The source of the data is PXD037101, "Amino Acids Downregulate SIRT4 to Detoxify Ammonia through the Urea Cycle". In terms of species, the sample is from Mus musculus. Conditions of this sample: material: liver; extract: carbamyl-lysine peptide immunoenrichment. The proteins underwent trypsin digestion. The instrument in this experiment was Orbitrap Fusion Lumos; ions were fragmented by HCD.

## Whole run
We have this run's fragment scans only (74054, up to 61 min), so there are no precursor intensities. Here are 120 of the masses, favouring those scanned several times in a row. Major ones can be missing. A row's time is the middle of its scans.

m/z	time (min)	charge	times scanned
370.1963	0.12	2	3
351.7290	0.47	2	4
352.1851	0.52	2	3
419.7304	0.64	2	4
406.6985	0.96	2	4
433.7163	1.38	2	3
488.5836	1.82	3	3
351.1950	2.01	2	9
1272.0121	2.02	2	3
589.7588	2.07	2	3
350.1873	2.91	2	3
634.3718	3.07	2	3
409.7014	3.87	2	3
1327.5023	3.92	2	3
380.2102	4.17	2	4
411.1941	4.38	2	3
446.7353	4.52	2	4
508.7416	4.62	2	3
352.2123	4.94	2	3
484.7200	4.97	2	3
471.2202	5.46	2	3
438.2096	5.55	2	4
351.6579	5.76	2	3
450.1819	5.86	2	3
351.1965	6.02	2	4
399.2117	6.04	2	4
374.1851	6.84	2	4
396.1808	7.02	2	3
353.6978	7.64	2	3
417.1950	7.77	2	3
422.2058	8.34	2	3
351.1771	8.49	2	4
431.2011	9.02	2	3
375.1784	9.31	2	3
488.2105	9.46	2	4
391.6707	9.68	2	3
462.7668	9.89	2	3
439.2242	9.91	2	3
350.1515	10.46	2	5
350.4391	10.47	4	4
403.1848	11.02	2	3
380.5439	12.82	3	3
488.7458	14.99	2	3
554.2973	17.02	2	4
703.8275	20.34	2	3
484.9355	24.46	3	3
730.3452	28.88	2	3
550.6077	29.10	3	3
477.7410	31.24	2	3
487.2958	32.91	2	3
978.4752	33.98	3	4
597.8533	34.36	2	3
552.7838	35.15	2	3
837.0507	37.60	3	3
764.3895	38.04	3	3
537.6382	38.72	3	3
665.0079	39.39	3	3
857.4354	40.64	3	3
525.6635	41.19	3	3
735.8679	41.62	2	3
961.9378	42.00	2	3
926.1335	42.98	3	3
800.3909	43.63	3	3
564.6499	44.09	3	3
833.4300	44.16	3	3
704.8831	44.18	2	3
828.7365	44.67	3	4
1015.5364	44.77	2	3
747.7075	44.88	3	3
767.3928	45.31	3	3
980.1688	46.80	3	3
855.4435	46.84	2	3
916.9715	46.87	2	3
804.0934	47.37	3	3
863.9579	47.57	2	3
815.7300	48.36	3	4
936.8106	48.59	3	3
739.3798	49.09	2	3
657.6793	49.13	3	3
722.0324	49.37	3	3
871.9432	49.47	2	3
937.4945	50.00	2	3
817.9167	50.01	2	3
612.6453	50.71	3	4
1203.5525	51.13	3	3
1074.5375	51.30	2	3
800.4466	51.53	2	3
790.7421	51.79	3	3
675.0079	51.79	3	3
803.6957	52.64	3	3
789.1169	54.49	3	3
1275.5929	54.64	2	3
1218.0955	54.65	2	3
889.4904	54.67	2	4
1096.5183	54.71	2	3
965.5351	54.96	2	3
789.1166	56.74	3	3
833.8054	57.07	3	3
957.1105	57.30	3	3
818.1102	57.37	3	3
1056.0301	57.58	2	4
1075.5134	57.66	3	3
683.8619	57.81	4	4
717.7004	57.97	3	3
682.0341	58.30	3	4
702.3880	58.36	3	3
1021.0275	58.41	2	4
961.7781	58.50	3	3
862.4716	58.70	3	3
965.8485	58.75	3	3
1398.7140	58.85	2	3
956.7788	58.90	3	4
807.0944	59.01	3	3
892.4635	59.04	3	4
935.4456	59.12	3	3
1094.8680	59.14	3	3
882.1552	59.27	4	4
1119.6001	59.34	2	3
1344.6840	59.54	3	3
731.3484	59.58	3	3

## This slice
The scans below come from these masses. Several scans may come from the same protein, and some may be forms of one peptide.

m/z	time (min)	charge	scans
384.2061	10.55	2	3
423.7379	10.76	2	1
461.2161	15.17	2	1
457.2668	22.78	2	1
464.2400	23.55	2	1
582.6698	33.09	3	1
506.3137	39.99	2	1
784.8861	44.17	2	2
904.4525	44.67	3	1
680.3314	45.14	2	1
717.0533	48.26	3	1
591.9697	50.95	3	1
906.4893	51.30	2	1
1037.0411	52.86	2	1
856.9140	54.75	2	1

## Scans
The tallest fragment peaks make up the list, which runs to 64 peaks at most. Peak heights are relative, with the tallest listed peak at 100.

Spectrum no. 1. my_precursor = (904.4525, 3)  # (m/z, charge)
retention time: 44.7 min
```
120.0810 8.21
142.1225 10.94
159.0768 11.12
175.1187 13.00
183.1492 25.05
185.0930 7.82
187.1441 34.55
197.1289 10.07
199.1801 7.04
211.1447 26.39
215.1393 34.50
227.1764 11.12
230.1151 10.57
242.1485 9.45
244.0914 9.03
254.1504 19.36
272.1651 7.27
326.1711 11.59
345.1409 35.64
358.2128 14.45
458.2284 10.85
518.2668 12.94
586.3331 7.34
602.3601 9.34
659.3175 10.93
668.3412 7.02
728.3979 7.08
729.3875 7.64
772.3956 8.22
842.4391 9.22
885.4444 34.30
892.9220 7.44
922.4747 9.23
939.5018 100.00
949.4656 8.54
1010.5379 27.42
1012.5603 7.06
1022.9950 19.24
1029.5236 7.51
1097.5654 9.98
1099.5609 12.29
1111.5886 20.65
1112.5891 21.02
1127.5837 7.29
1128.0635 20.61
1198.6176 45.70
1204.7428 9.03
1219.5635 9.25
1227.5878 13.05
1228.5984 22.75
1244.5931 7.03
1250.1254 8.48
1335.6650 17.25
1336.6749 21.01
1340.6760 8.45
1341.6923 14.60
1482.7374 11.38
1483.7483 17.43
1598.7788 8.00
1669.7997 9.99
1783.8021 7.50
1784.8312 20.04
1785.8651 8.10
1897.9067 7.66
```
Plausible peptides:
1. ITGADPIFIDADFHSTAPGGPIGGQTR	firm, 99%
Source protein: Surfeit locus protein 1 (Surf1, P09925)
Matched peaks: 120.0810: immonium F; 159.0768: int. TG; 175.1187: y1; 183.1492: int. PI-CO; 187.1441: a2; 197.1289: b2-H2O; 211.1447: int. PI; 215.1393: b2; 230.1151: int. QT; 244.0914: int. GAD; 254.1504: b3-H2O; 272.1651: b3; 326.1711: int. DPI; 345.1409: int. TGAD; 358.2128: int. PIF; 458.2284: b5; 518.2668: y5; 668.3412: y14^2; 728.3979: y7; 842.4391: y9; 922.4747: y10-NH3; 939.5018: y10; 1010.5379: y11; 1097.5654: b22^2; 1111.5886: y12; 1112.5891: y12+i; 1127.5837: y22^2; 1198.6176: y13; 1335.6650: y14; 1336.6749: y14+i; 1482.7374: y15; 1483.7483: y15+i; 1783.8021: y18

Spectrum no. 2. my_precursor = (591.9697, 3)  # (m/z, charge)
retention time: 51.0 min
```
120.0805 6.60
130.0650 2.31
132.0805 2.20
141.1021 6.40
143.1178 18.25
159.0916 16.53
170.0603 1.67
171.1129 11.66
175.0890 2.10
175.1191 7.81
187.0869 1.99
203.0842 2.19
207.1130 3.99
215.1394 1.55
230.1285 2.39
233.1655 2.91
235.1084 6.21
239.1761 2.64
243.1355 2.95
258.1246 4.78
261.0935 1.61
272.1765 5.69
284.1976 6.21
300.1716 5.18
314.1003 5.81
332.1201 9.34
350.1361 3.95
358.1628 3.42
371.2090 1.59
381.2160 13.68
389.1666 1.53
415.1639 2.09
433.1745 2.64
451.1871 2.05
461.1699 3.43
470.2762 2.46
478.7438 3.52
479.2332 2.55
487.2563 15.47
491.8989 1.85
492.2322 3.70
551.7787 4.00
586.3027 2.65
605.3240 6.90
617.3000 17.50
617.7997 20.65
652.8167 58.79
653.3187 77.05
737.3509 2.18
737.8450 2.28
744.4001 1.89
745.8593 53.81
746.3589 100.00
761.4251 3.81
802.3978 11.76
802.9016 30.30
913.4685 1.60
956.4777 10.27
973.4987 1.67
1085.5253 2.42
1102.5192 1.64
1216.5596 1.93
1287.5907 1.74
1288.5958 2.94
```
Plausible peptides:
1. GLLWAMEPDRPFWR	firm, 99%
Source protein: Acyl-coenzyme A thioesterase 1 (Acot1, O55137) (or a close relative)
Matched peaks: 120.0805: immonium F; 143.1178: a2; 159.0916: immonium W; 171.1129: b2; 175.0890: int. AM-CO; 175.1191: y1; 203.0842: int. AM; 230.1285: int. WA-CO; 258.1246: int. WA; 261.0935: int. ME; 272.1765: int. LW-CO; 284.1976: b3; 300.1716: int. LW; 371.2090: int. LWA; 381.2160: y5^2; 389.1666: int. WAM; 470.2762: b4; 478.7438: y7-NH3^2; 487.2563: y7^2; 551.7787: y8^2; 586.3027: p-NH3^3; 605.3240: y4; 617.3000: y9^2; 617.7997: y9^2+i; 652.8167: y10^2; 653.3187: y10^2+i; 737.3509: y11-NH3^2; 744.4001: y5-NH3; 745.8593: y11^2; 761.4251: y5; 802.3978: y12^2; 956.4777: y7-NH3; 973.4987: y7; 1085.5253: y8-NH3; 1216.5596: y9-NH3; 1287.5907: y10-NH3

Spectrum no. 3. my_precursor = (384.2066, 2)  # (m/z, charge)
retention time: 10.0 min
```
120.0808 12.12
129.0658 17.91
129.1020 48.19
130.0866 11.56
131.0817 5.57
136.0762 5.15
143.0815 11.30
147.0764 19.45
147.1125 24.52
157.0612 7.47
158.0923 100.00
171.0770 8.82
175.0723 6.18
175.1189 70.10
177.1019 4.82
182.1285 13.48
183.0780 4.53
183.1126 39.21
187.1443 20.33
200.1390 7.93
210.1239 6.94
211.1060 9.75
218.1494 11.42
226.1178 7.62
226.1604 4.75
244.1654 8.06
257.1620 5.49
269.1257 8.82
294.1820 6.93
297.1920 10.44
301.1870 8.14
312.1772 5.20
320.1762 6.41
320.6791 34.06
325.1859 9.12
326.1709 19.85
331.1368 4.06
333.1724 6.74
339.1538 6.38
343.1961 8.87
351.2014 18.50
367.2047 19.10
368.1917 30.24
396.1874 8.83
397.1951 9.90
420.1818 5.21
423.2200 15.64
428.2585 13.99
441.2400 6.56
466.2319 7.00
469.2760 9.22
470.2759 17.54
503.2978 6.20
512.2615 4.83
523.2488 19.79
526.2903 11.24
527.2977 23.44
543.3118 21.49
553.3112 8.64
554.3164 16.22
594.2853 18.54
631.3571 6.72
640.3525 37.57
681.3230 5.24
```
Plausible peptides:
1. GAPGSPGPK	tentative, 60%
2. another sequence or form	tentative, 40%
Source protein: Collagen alpha-1(XXIV) chain (Col24a1, Q30D77), if the peptide is right
Matched peaks: 129.0658: b2; 129.1020: y1-H2O; 130.0866: y1-NH3; 147.1125: y1; 226.1178: b3; 244.1654: y2; 301.1870: y3; 320.1762: y7^2

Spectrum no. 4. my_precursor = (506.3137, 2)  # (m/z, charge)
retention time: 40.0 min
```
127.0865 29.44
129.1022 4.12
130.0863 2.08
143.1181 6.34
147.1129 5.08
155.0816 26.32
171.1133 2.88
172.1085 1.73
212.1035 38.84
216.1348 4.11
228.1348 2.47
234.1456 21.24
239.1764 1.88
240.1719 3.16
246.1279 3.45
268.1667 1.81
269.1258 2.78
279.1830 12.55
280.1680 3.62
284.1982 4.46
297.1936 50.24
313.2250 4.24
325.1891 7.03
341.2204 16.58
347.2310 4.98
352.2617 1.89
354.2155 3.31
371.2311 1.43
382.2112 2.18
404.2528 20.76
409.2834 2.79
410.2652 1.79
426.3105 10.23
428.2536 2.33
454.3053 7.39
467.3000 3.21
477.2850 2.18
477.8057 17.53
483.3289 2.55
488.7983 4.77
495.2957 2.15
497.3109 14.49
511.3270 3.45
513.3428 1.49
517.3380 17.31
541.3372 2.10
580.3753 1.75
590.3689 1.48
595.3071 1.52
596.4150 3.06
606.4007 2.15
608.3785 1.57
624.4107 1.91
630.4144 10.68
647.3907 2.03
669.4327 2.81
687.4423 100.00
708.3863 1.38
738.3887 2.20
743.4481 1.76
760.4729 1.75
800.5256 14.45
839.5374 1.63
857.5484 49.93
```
Plausible peptides:
1. GPGIGLLGISK	firm, 99%
Source protein: Acyl-coenzyme A thioesterase 1 (Acot1, O55137) (or a close relative)
Matched peaks: 127.0865: a2; 129.1022: y1-H2O; 130.0863: y1-NH3; 143.1181: int. GI-CO; 147.1129: y1; 155.0816: b2; 171.1133: int. GI; 212.1035: b3; 216.1348: y2-H2O; 228.1348: int. GIG; 234.1456: y2; 268.1667: int. PGI; 284.1982: int. IGL; 297.1936: a4; 325.1891: b4; 341.2204: int. GIGL; 347.2310: y3; 354.2155: a5; 371.2311: int. LGIS; 382.2112: b5; 404.2528: y4; 467.3000: a6; 477.2850: b6-H2O; 477.8057: y10^2; 495.2957: b6; 497.3109: p-H2O^2; 517.3380: y5; 590.3689: b7-H2O; 608.3785: b7; 630.4144: y6; 647.3907: b8-H2O; 669.4327: y7-H2O; 687.4423: y7; 760.4729: b9-H2O; 800.5256: y8; 839.5374: y9-H2O; 857.5484: y9

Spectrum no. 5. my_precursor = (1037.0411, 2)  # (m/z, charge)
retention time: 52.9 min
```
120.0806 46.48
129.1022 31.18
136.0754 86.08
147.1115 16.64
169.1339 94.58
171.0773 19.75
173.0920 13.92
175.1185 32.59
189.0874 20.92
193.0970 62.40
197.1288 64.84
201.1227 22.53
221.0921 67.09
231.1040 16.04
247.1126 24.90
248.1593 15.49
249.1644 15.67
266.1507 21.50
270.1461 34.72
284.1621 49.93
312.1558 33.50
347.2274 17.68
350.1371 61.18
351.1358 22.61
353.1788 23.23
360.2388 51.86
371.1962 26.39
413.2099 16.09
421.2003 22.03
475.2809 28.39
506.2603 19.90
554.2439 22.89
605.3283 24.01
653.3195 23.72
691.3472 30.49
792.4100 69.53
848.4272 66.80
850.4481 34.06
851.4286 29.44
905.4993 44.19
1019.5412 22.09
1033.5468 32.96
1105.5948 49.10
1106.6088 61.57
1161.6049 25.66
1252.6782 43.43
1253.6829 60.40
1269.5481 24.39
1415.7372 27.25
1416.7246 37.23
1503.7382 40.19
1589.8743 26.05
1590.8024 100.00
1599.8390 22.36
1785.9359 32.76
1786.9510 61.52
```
Plausible peptides:
1. TSVPVSSYFSLLTSEQVTK	firm, 99%
Source protein: Acyl-CoA dehydrogenase family member 10 (Acad10, Q8K370)
Matched peaks: 120.0806: immonium F; 129.1022: y1-H2O; 136.0754: immonium Y; 147.1115: y1; 171.0773: b2-H2O; 189.0874: b2; 248.1593: y2; 266.1507: int. SVP-H2O; 270.1461: b3-H2O; 284.1621: int. SVP; 347.2274: y3; 475.2809: y4; 792.4100: y7; 905.4993: y8; 1105.5948: y10; 1252.6782: y11; 1253.6829: y11+i; 1415.7372: y12; 1785.9359: y16; 1786.9510: y16+i

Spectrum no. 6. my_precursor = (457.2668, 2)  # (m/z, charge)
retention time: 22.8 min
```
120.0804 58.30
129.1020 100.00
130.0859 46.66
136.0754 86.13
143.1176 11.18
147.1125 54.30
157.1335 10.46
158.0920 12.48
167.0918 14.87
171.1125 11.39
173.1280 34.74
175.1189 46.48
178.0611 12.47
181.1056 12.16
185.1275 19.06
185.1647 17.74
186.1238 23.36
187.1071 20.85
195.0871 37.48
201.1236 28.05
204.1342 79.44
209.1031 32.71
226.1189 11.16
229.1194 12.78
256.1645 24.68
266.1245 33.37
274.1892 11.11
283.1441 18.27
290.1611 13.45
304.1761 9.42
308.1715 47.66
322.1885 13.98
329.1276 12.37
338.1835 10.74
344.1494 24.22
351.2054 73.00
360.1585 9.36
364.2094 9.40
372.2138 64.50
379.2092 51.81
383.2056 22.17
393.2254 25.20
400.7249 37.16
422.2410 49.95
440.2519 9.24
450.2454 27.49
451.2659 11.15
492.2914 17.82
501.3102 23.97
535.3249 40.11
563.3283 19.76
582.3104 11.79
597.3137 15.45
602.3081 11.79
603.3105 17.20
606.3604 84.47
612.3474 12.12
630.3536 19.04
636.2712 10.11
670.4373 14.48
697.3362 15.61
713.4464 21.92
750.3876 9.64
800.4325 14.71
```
Plausible peptides:
1. LGHAIAFGK	firm, 99%
Source protein: Lanosterol 14-alpha demethylase (Cyp51a1, Q8K0C4)
Matched peaks: 120.0804: immonium F; 129.1020: y1-H2O; 130.0859: y1-NH3; 143.1176: a2; 147.1125: y1; 157.1335: int. AI-CO; 167.0918: int. GH-CO; 171.1125: b2; 181.1056: b4-H2O^2; 185.1275: int. AI; 186.1238: y2-H2O; 187.1071: y2-NH3; 195.0871: int. GH; 204.1342: y2; 209.1031: int. HA; 256.1645: int. AIA; 266.1245: int. GHA; 290.1611: b3-H2O; 308.1715: b3; 322.1885: int. HAI; 351.2054: y3; 372.2138: y7^2; 379.2092: b4; 393.2254: int. HAIA; 400.7249: y8^2; 422.2410: y4; 492.2914: b5; 535.3249: y5; 563.3283: b6; 606.3604: y6; 800.4325: y8

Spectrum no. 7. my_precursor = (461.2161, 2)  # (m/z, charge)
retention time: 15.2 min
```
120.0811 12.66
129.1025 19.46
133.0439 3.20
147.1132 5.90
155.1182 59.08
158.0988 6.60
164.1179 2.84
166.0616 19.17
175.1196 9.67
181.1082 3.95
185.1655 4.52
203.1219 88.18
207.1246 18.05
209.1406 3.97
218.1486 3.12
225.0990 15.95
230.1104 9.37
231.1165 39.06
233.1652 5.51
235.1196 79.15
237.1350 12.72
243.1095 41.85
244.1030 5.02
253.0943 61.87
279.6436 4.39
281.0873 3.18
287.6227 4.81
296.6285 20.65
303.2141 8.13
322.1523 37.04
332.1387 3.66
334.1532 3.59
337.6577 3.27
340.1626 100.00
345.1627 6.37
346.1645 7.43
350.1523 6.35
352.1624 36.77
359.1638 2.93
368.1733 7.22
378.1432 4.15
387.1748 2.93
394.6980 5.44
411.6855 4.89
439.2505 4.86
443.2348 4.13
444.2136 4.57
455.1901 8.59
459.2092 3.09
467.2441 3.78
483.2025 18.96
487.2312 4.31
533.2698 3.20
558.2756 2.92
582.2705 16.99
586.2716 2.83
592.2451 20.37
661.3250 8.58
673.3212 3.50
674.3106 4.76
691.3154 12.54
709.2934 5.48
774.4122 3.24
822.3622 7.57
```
Plausible peptides:
1. VMVHDPHS	firm, 99%
Source protein: H-2 class I histocompatibility antigen, K-B alpha chain (H2-K1, P01901)
Matched peaks: 203.1219: a2; 207.1246: int. PH-CO; 209.1406: int. VH-CO; 225.0990: y2-H2O; 231.1165: b2; 235.1196: int. PH; 237.1350: int. VH; 243.1095: y2; 253.0943: int. HD; 287.6227: y5-H2O^2; 296.6285: y5^2; 322.1523: y3-H2O; 340.1626: y3; 346.1645: y6^2; 352.1624: int. VHD; 368.1733: int. MVH; 411.6855: y7^2; 439.2505: a4; 455.1901: y4; 467.2441: b4; 483.2025: int. MVHD; 582.2705: b5; 592.2451: y5; 661.3250: b6-H2O; 691.3154: y6; 822.3622: y7

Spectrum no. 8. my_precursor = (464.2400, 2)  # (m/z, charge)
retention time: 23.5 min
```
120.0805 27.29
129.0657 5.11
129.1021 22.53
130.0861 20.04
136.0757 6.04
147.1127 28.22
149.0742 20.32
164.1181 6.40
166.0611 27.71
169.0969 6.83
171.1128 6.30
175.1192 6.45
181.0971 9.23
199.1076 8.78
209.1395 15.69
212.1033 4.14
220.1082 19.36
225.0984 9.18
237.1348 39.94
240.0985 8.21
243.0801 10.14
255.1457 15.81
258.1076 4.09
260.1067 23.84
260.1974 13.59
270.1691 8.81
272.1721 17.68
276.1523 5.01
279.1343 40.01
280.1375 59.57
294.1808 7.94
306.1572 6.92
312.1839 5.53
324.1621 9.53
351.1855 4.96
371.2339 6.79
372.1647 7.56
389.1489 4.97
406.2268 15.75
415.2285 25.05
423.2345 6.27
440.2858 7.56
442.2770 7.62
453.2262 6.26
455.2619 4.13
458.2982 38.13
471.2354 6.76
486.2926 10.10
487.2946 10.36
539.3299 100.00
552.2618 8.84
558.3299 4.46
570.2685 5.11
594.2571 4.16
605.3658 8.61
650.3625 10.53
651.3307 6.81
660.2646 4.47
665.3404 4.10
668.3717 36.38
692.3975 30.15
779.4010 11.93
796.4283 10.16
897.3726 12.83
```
Plausible peptides:
1. MQEPAVPR	firm, 99%
Source protein: Acyl-CoA dehydrogenase family member 10 (Acad10, Q8K370)
Matched peaks: 175.1192: y1; 243.0801: b2-NH3; 255.1457: y2-NH3; 260.1067: b2; 270.1691: y5^2; 272.1721: y2; 389.1489: b3; 442.2770: y4; 539.3299: y5; 650.3625: y6-H2O; 668.3717: y6; 779.4010: y7-NH3; 796.4283: y7
Likely co-fragmented peptide: VHSFPTLK, charge 2, m/z 464.77; its peaks: 147.1127: y1; 237.1348: b2; 260.1974: y2; 458.2982: y4; 471.2354: b4; 605.3658: y5; 692.3975: y6

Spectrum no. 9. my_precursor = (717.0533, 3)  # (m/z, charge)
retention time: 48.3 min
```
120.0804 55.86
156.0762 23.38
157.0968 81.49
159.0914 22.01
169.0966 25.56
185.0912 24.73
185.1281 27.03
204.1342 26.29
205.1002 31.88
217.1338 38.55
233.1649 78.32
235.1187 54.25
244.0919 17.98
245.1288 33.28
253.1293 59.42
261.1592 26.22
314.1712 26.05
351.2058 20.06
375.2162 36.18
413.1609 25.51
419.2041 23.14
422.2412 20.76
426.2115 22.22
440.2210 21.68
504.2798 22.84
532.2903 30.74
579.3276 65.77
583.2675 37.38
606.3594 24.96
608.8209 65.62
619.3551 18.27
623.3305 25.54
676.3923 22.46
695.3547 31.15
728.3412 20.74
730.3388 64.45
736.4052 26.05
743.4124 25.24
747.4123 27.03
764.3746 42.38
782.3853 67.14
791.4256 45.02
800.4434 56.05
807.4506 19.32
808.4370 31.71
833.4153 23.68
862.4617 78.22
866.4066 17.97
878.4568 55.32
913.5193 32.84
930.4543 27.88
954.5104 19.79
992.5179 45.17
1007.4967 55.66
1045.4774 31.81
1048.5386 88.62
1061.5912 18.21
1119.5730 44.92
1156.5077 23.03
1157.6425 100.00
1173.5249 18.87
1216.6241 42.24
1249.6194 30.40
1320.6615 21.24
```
Against scan 6, this peptide measures about 1235.62 Da heavier. Recurring here: scan 6's y2, y3, y4, y6 and y8.
Plausible peptides:
1. SPPHIYSPIPFLGHAIAFGK	good, 90%
Source protein: Lanosterol 14-alpha demethylase (Cyp51a1, Q8K0C4)
Matched peaks: 120.0804: immonium F; 157.0968: a2; 185.0912: b2; 204.1342: y2; 351.2058: y3; 419.2041: b4; 422.2412: y4; 440.2210: b8^2; 532.2903: b5; 579.3276: y11^2; 606.3594: y6; 623.3305: int. PFLGHA; 695.3547: b6; 743.4124: y7; 764.3746: b7-H2O; 782.3853: b7; 800.4434: y8; 913.5193: y9; 992.5179: b9; 1157.6425: y11
Likely co-fragmented peptide: IAELEMQLMLSR, charge 2, m/z 717.38; its peaks: 185.1281: b2; 314.1712: b3; 619.3551: y5; 878.4568: y7; 1007.4967: y8; 1320.6615: y11

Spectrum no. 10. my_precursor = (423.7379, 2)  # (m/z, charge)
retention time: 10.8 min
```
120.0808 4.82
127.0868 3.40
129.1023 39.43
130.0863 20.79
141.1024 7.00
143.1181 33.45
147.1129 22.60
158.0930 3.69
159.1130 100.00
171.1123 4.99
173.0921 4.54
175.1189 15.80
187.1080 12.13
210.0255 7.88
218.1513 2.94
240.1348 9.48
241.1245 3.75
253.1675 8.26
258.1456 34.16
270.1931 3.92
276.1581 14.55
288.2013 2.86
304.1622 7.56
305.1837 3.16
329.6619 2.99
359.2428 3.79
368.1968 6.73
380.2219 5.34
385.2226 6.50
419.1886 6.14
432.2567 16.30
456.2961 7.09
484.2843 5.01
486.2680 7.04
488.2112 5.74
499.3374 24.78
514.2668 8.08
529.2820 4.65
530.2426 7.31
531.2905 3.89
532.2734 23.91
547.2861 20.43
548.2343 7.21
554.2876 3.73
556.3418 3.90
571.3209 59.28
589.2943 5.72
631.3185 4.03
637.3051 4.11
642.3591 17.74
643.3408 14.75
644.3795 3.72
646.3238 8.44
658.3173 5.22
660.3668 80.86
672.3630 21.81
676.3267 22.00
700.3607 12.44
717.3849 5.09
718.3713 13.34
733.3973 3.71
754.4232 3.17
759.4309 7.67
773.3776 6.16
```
Plausible peptides:
1. SVLRDEK	firm, 99%
Source protein: Acyl-coenzyme A thioesterase 1 (Acot1, O55137) (or a close relative)
Matched peaks: 129.1023: y1-H2O; 130.0863: y1-NH3; 147.1129: y1; 159.1130: a2; 187.1080: b2; 258.1456: y2-H2O; 270.1931: int. LR; 276.1581: y2; 380.2219: y6^2; 385.2226: int. LRD; 456.2961: b4; 529.2820: y4-H2O; 547.2861: y4; 554.2876: b5-NH3; 571.3209: b5; 642.3591: y5-H2O; 643.3408: y5-NH3; 660.3668: y5; 700.3607: b6; 759.4309: y6

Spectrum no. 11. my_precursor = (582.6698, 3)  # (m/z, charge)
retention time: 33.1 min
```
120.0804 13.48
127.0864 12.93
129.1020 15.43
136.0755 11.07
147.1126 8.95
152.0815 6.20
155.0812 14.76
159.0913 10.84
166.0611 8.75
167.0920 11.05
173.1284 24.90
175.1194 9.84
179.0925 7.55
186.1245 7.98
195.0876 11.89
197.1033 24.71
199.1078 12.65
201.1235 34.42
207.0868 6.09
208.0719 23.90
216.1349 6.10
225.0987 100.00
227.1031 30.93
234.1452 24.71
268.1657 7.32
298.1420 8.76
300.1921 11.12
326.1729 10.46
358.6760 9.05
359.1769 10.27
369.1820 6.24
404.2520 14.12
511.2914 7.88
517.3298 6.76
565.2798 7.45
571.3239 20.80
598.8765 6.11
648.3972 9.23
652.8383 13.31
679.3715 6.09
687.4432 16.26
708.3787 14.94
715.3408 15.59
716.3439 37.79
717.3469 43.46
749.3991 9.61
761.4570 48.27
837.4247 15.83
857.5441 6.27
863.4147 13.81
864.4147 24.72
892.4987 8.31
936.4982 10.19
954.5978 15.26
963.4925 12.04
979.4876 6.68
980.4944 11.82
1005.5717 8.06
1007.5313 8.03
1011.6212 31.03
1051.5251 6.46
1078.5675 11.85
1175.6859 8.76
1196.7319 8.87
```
Against scan 4, the neutral mass is about 734.37 Da heavier. Recurring here: that scan's y1, y2, y4, y5, y7 and y9.
Plausible peptides:
1. SHPEVK(cam)GPGIGLLGISK	good, 90%
Source protein: Acyl-coenzyme A thioesterase 1 (Acot1, O55137) (or a close relative)
Matched peaks: 129.1020: y1-H2O; 147.1126: y1; 197.1033: a2; 207.0868: b2-H2O; 216.1349: y2-H2O; 225.0987: b2; 234.1452: y2; 268.1657: int. PGI; 326.1729: int. PEV; 404.2520: y4; 511.2914: int. PEVK(cam); 517.3298: y5; 598.8765: y12^2; 648.3972: y13^2; 687.4432: y7; 761.4570: y15^2; 857.5441: y9; 954.5978: y10; 1011.6212: y11; 1196.7319: y12

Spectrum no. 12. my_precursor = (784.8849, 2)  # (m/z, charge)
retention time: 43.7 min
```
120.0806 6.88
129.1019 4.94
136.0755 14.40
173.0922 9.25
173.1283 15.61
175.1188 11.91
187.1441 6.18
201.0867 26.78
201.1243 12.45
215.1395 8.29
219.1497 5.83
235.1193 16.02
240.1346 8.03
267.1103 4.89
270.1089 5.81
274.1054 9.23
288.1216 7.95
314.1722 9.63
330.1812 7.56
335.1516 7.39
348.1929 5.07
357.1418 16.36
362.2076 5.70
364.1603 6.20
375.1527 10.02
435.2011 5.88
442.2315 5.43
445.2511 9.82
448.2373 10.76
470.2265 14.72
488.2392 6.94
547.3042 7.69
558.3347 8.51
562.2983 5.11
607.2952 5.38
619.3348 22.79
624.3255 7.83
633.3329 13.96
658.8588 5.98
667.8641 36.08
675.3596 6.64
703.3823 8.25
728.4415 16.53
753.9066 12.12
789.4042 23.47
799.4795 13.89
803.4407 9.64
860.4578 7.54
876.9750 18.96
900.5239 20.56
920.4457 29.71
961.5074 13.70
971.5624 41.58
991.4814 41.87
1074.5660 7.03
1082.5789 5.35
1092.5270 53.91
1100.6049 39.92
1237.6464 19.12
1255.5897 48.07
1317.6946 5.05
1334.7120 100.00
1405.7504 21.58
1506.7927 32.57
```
Plausible peptides:
1. EAIYTAMNQVLC(cam)R	firm, 99%
Source protein: Acyl-CoA dehydrogenase family member 10 (Acad10, Q8K370)
Matched peaks: 136.0755: immonium Y; 173.0922: a2; 175.1188: y1; 201.0867: b2; 314.1722: b3; 335.1516: y2; 348.1929: int. AIY; 448.2373: y3; 547.3042: y4; 675.3596: y5; 789.4042: y6; 920.4457: y7; 991.4814: y8; 1092.5270: y9; 1255.5897: y10
Likely co-fragmented peptide: ISGETIFVTAPHEATAGIIGVNR, charge 3, m/z 785.09; its peaks: 201.1243: b2; 445.2511: y4; 488.2392: b5; 558.3347: y5; 728.4415: y7; 799.4795: y8; 900.5239: y9; 971.5624: y10; 1100.6049: y11; 1334.7120: y13; 1405.7504: y14

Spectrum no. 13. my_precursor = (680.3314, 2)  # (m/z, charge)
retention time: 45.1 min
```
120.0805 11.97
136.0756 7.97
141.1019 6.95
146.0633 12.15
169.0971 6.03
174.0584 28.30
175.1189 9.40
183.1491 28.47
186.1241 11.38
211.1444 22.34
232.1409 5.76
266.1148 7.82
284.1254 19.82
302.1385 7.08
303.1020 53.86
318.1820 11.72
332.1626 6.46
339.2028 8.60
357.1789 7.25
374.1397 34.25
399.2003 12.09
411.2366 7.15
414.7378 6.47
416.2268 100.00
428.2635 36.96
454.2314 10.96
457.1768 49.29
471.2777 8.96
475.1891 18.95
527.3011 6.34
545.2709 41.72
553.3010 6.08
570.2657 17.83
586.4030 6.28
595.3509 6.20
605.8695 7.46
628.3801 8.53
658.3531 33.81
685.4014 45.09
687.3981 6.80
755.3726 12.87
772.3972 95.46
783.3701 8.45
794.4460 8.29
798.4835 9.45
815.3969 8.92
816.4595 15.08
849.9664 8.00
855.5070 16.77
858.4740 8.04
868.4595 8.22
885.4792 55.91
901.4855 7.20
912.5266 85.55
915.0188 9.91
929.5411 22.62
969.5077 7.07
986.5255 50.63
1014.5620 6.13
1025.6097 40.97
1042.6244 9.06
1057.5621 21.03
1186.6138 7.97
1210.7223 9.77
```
Plausible peptides:
1. (ac)-MEATLNLEPSGR	firm, 99%
Source protein: Acyl-coenzyme A thioesterase 1 (Acot1, O55137)
Matched peaks: 146.0633: a1; 174.0584: b1; 175.1189: y1; 232.1409: y2; 303.1020: b2; 357.1789: int. NLE; 374.1397: b3; 399.2003: y4-NH3; 416.2268: y4; 454.2314: int. NLEP; 457.1768: b4-H2O; 475.1891: b4; 545.2709: y5; 570.2657: b5-H2O; 658.3531: y6; 755.3726: y7-NH3; 772.3972: y7; 815.3969: b7; 868.4595: y8-NH3; 885.4792: y8; 969.5077: y9-NH3; 986.5255: y9; 1057.5621: y10; 1186.6138: y11

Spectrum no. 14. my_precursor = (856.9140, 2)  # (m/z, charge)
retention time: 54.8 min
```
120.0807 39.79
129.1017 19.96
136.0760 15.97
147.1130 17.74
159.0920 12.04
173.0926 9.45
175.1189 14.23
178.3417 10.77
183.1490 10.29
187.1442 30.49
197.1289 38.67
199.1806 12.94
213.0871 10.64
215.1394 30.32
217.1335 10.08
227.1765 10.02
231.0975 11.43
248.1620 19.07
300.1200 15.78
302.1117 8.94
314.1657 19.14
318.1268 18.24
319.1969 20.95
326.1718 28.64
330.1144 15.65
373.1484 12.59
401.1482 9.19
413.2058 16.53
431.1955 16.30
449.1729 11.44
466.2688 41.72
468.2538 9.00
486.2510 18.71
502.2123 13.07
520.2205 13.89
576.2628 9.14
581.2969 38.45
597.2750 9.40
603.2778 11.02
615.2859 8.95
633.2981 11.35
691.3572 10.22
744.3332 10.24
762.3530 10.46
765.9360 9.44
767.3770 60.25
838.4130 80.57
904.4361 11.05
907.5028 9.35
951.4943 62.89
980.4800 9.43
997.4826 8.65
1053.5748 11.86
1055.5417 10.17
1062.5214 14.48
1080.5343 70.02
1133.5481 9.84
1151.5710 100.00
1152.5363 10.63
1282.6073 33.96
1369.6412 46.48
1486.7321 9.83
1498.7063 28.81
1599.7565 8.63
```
Plausible peptides:
1. LTESMAELAWDFATK	firm, 99%
Source protein: Acyl-CoA dehydrogenase family member 10 (Acad10, Q8K370)
Matched peaks: 120.0807: immonium F; 129.1017: y1-H2O; 147.1130: y1; 159.0920: immonium W; 173.0926: int. AT; 187.1442: a2; 197.1289: b2-H2O; 213.0871: int. TE-H2O; 215.1394: b2; 231.0975: int. TE; 248.1620: y2; 302.1117: int. WD; 319.1969: y3; 326.1718: b3-H2O; 413.2058: b4-H2O; 449.1729: int. TESM; 466.2688: y4; 520.2205: int. AWDF; 581.2969: y5; 615.2859: b6-H2O; 633.2981: b6; 744.3332: b7-H2O; 767.3770: y6; 838.4130: y7; 951.4943: y8; 1062.5214: y9-H2O; 1080.5343: y9; 1133.5481: y10-H2O; 1151.5710: y10; 1282.6073: y11; 1369.6412: y12; 1498.7063: y13; 1599.7565: y14

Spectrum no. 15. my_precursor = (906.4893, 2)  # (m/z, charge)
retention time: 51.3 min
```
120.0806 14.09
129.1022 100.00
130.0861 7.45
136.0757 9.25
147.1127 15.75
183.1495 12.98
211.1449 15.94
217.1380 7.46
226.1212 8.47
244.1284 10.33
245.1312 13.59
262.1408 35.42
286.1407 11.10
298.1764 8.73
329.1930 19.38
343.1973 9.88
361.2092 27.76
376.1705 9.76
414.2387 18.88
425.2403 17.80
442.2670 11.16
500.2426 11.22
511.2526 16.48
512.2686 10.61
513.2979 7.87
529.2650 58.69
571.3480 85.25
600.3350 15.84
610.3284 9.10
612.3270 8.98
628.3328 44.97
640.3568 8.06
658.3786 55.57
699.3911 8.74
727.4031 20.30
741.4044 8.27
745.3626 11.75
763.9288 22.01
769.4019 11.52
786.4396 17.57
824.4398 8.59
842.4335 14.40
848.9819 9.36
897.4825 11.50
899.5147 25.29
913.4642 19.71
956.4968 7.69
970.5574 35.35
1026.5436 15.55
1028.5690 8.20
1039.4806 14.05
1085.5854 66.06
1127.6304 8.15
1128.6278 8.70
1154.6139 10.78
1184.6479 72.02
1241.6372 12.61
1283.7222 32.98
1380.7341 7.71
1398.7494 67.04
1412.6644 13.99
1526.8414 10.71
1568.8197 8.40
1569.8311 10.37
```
Plausible peptides:
1. DGLKDVVDALQSPLVDK	firm, 99%
Source protein: Acyl-coenzyme A thioesterase 1 (Acot1, O55137)
Matched peaks: 129.1022: y1-H2O; 130.0861: y1-NH3; 147.1127: y1; 183.1495: int. PL-CO; 211.1449: int. PL; 244.1284: y2-H2O; 262.1408: y2; 286.1407: b3; 298.1764: int. SPL; 343.1973: y3-H2O; 361.2092: y3; 414.2387: b4; 425.2403: int. PLVD; 442.2670: int. KDVV; 511.2526: b5-H2O; 529.2650: b5; 571.3480: y5; 600.3350: a6; 610.3284: b6-H2O; 612.3270: b12-H2O^2; 628.3328: b6; 658.3786: y6; 727.4031: b7; 763.9288: y14^2; 769.4019: y7-NH3; 786.4396: y7; 824.4398: b16-H2O^2; 842.4335: b8; 848.9819: y16^2; 897.4825: p-H2O^2; 899.5147: y8; 913.4642: b9; 970.5574: y9; 1026.5436: b10; 1085.5854: y10; 1154.6139: b11; 1184.6479: y11; 1241.6372: b12; 1283.7222: y12; 1380.7341: y13-H2O; 1398.7494: y13; 1526.8414: y14

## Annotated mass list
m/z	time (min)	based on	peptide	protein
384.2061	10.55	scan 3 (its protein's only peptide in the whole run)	GAPGSPGPK (uncertain)	Col24a1, if the peptide is right (rests on one peptide)
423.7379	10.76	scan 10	SVLRDEK	Acot1 (or a close relative)
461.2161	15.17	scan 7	VMVHDPHS	H2-K1
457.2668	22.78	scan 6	LGHAIAFGK	Cyp51a1
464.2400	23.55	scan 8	MQEPAVPR	Acad10
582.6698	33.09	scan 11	SHPEVK(cam)GPGIGLLGISK	Acot1 (or a close relative)
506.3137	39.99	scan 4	GPGIGLLGISK	Acot1 (or a close relative)
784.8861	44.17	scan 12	EAIYTAMNQVLC(cam)R	Acad10
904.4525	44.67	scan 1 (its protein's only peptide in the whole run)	ITGADPIFIDADFHSTAPGGPIGGQTR	Surf1 (rests on one peptide)
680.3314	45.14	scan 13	(ac)-MEATLNLEPSGR	Acot1
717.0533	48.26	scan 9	SPPHIYSPIPFLGHAIAFGK	Cyp51a1
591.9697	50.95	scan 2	GLLWAMEPDRPFWR	Acot1 (or a close relative)
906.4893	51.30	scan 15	DGLKDVVDALQSPLVDK	Acot1
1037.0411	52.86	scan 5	TSVPVSSYFSLLTSEQVTK	Acad10
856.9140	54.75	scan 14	LTESMAELAWDFATK	Acad10

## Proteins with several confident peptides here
- Scans 2, 4, 10, 11, 13 and 15: 6 peptides of Acyl-coenzyme A thioesterase 1 (Acot1, O55137). These scans cover residues 1-12, 36-42, 79-92, 217-233 and 287-303 of its 419 residues. 4 of the peptides could also come from a close relative.
- Scans 5, 8, 12 and 14: 4 peptides of Acyl-CoA dehydrogenase family member 10 (Acad10, Q8K370). These scans cover residues 115-133, 385-397, 585-599 and 1061-1068 of its 1069 residues.
- Scans 6 and 9: 2 peptides of Lanosterol 14-alpha demethylase (Cyp51a1, Q8K0C4). These scans cover residues 60-79 of its 503 residues.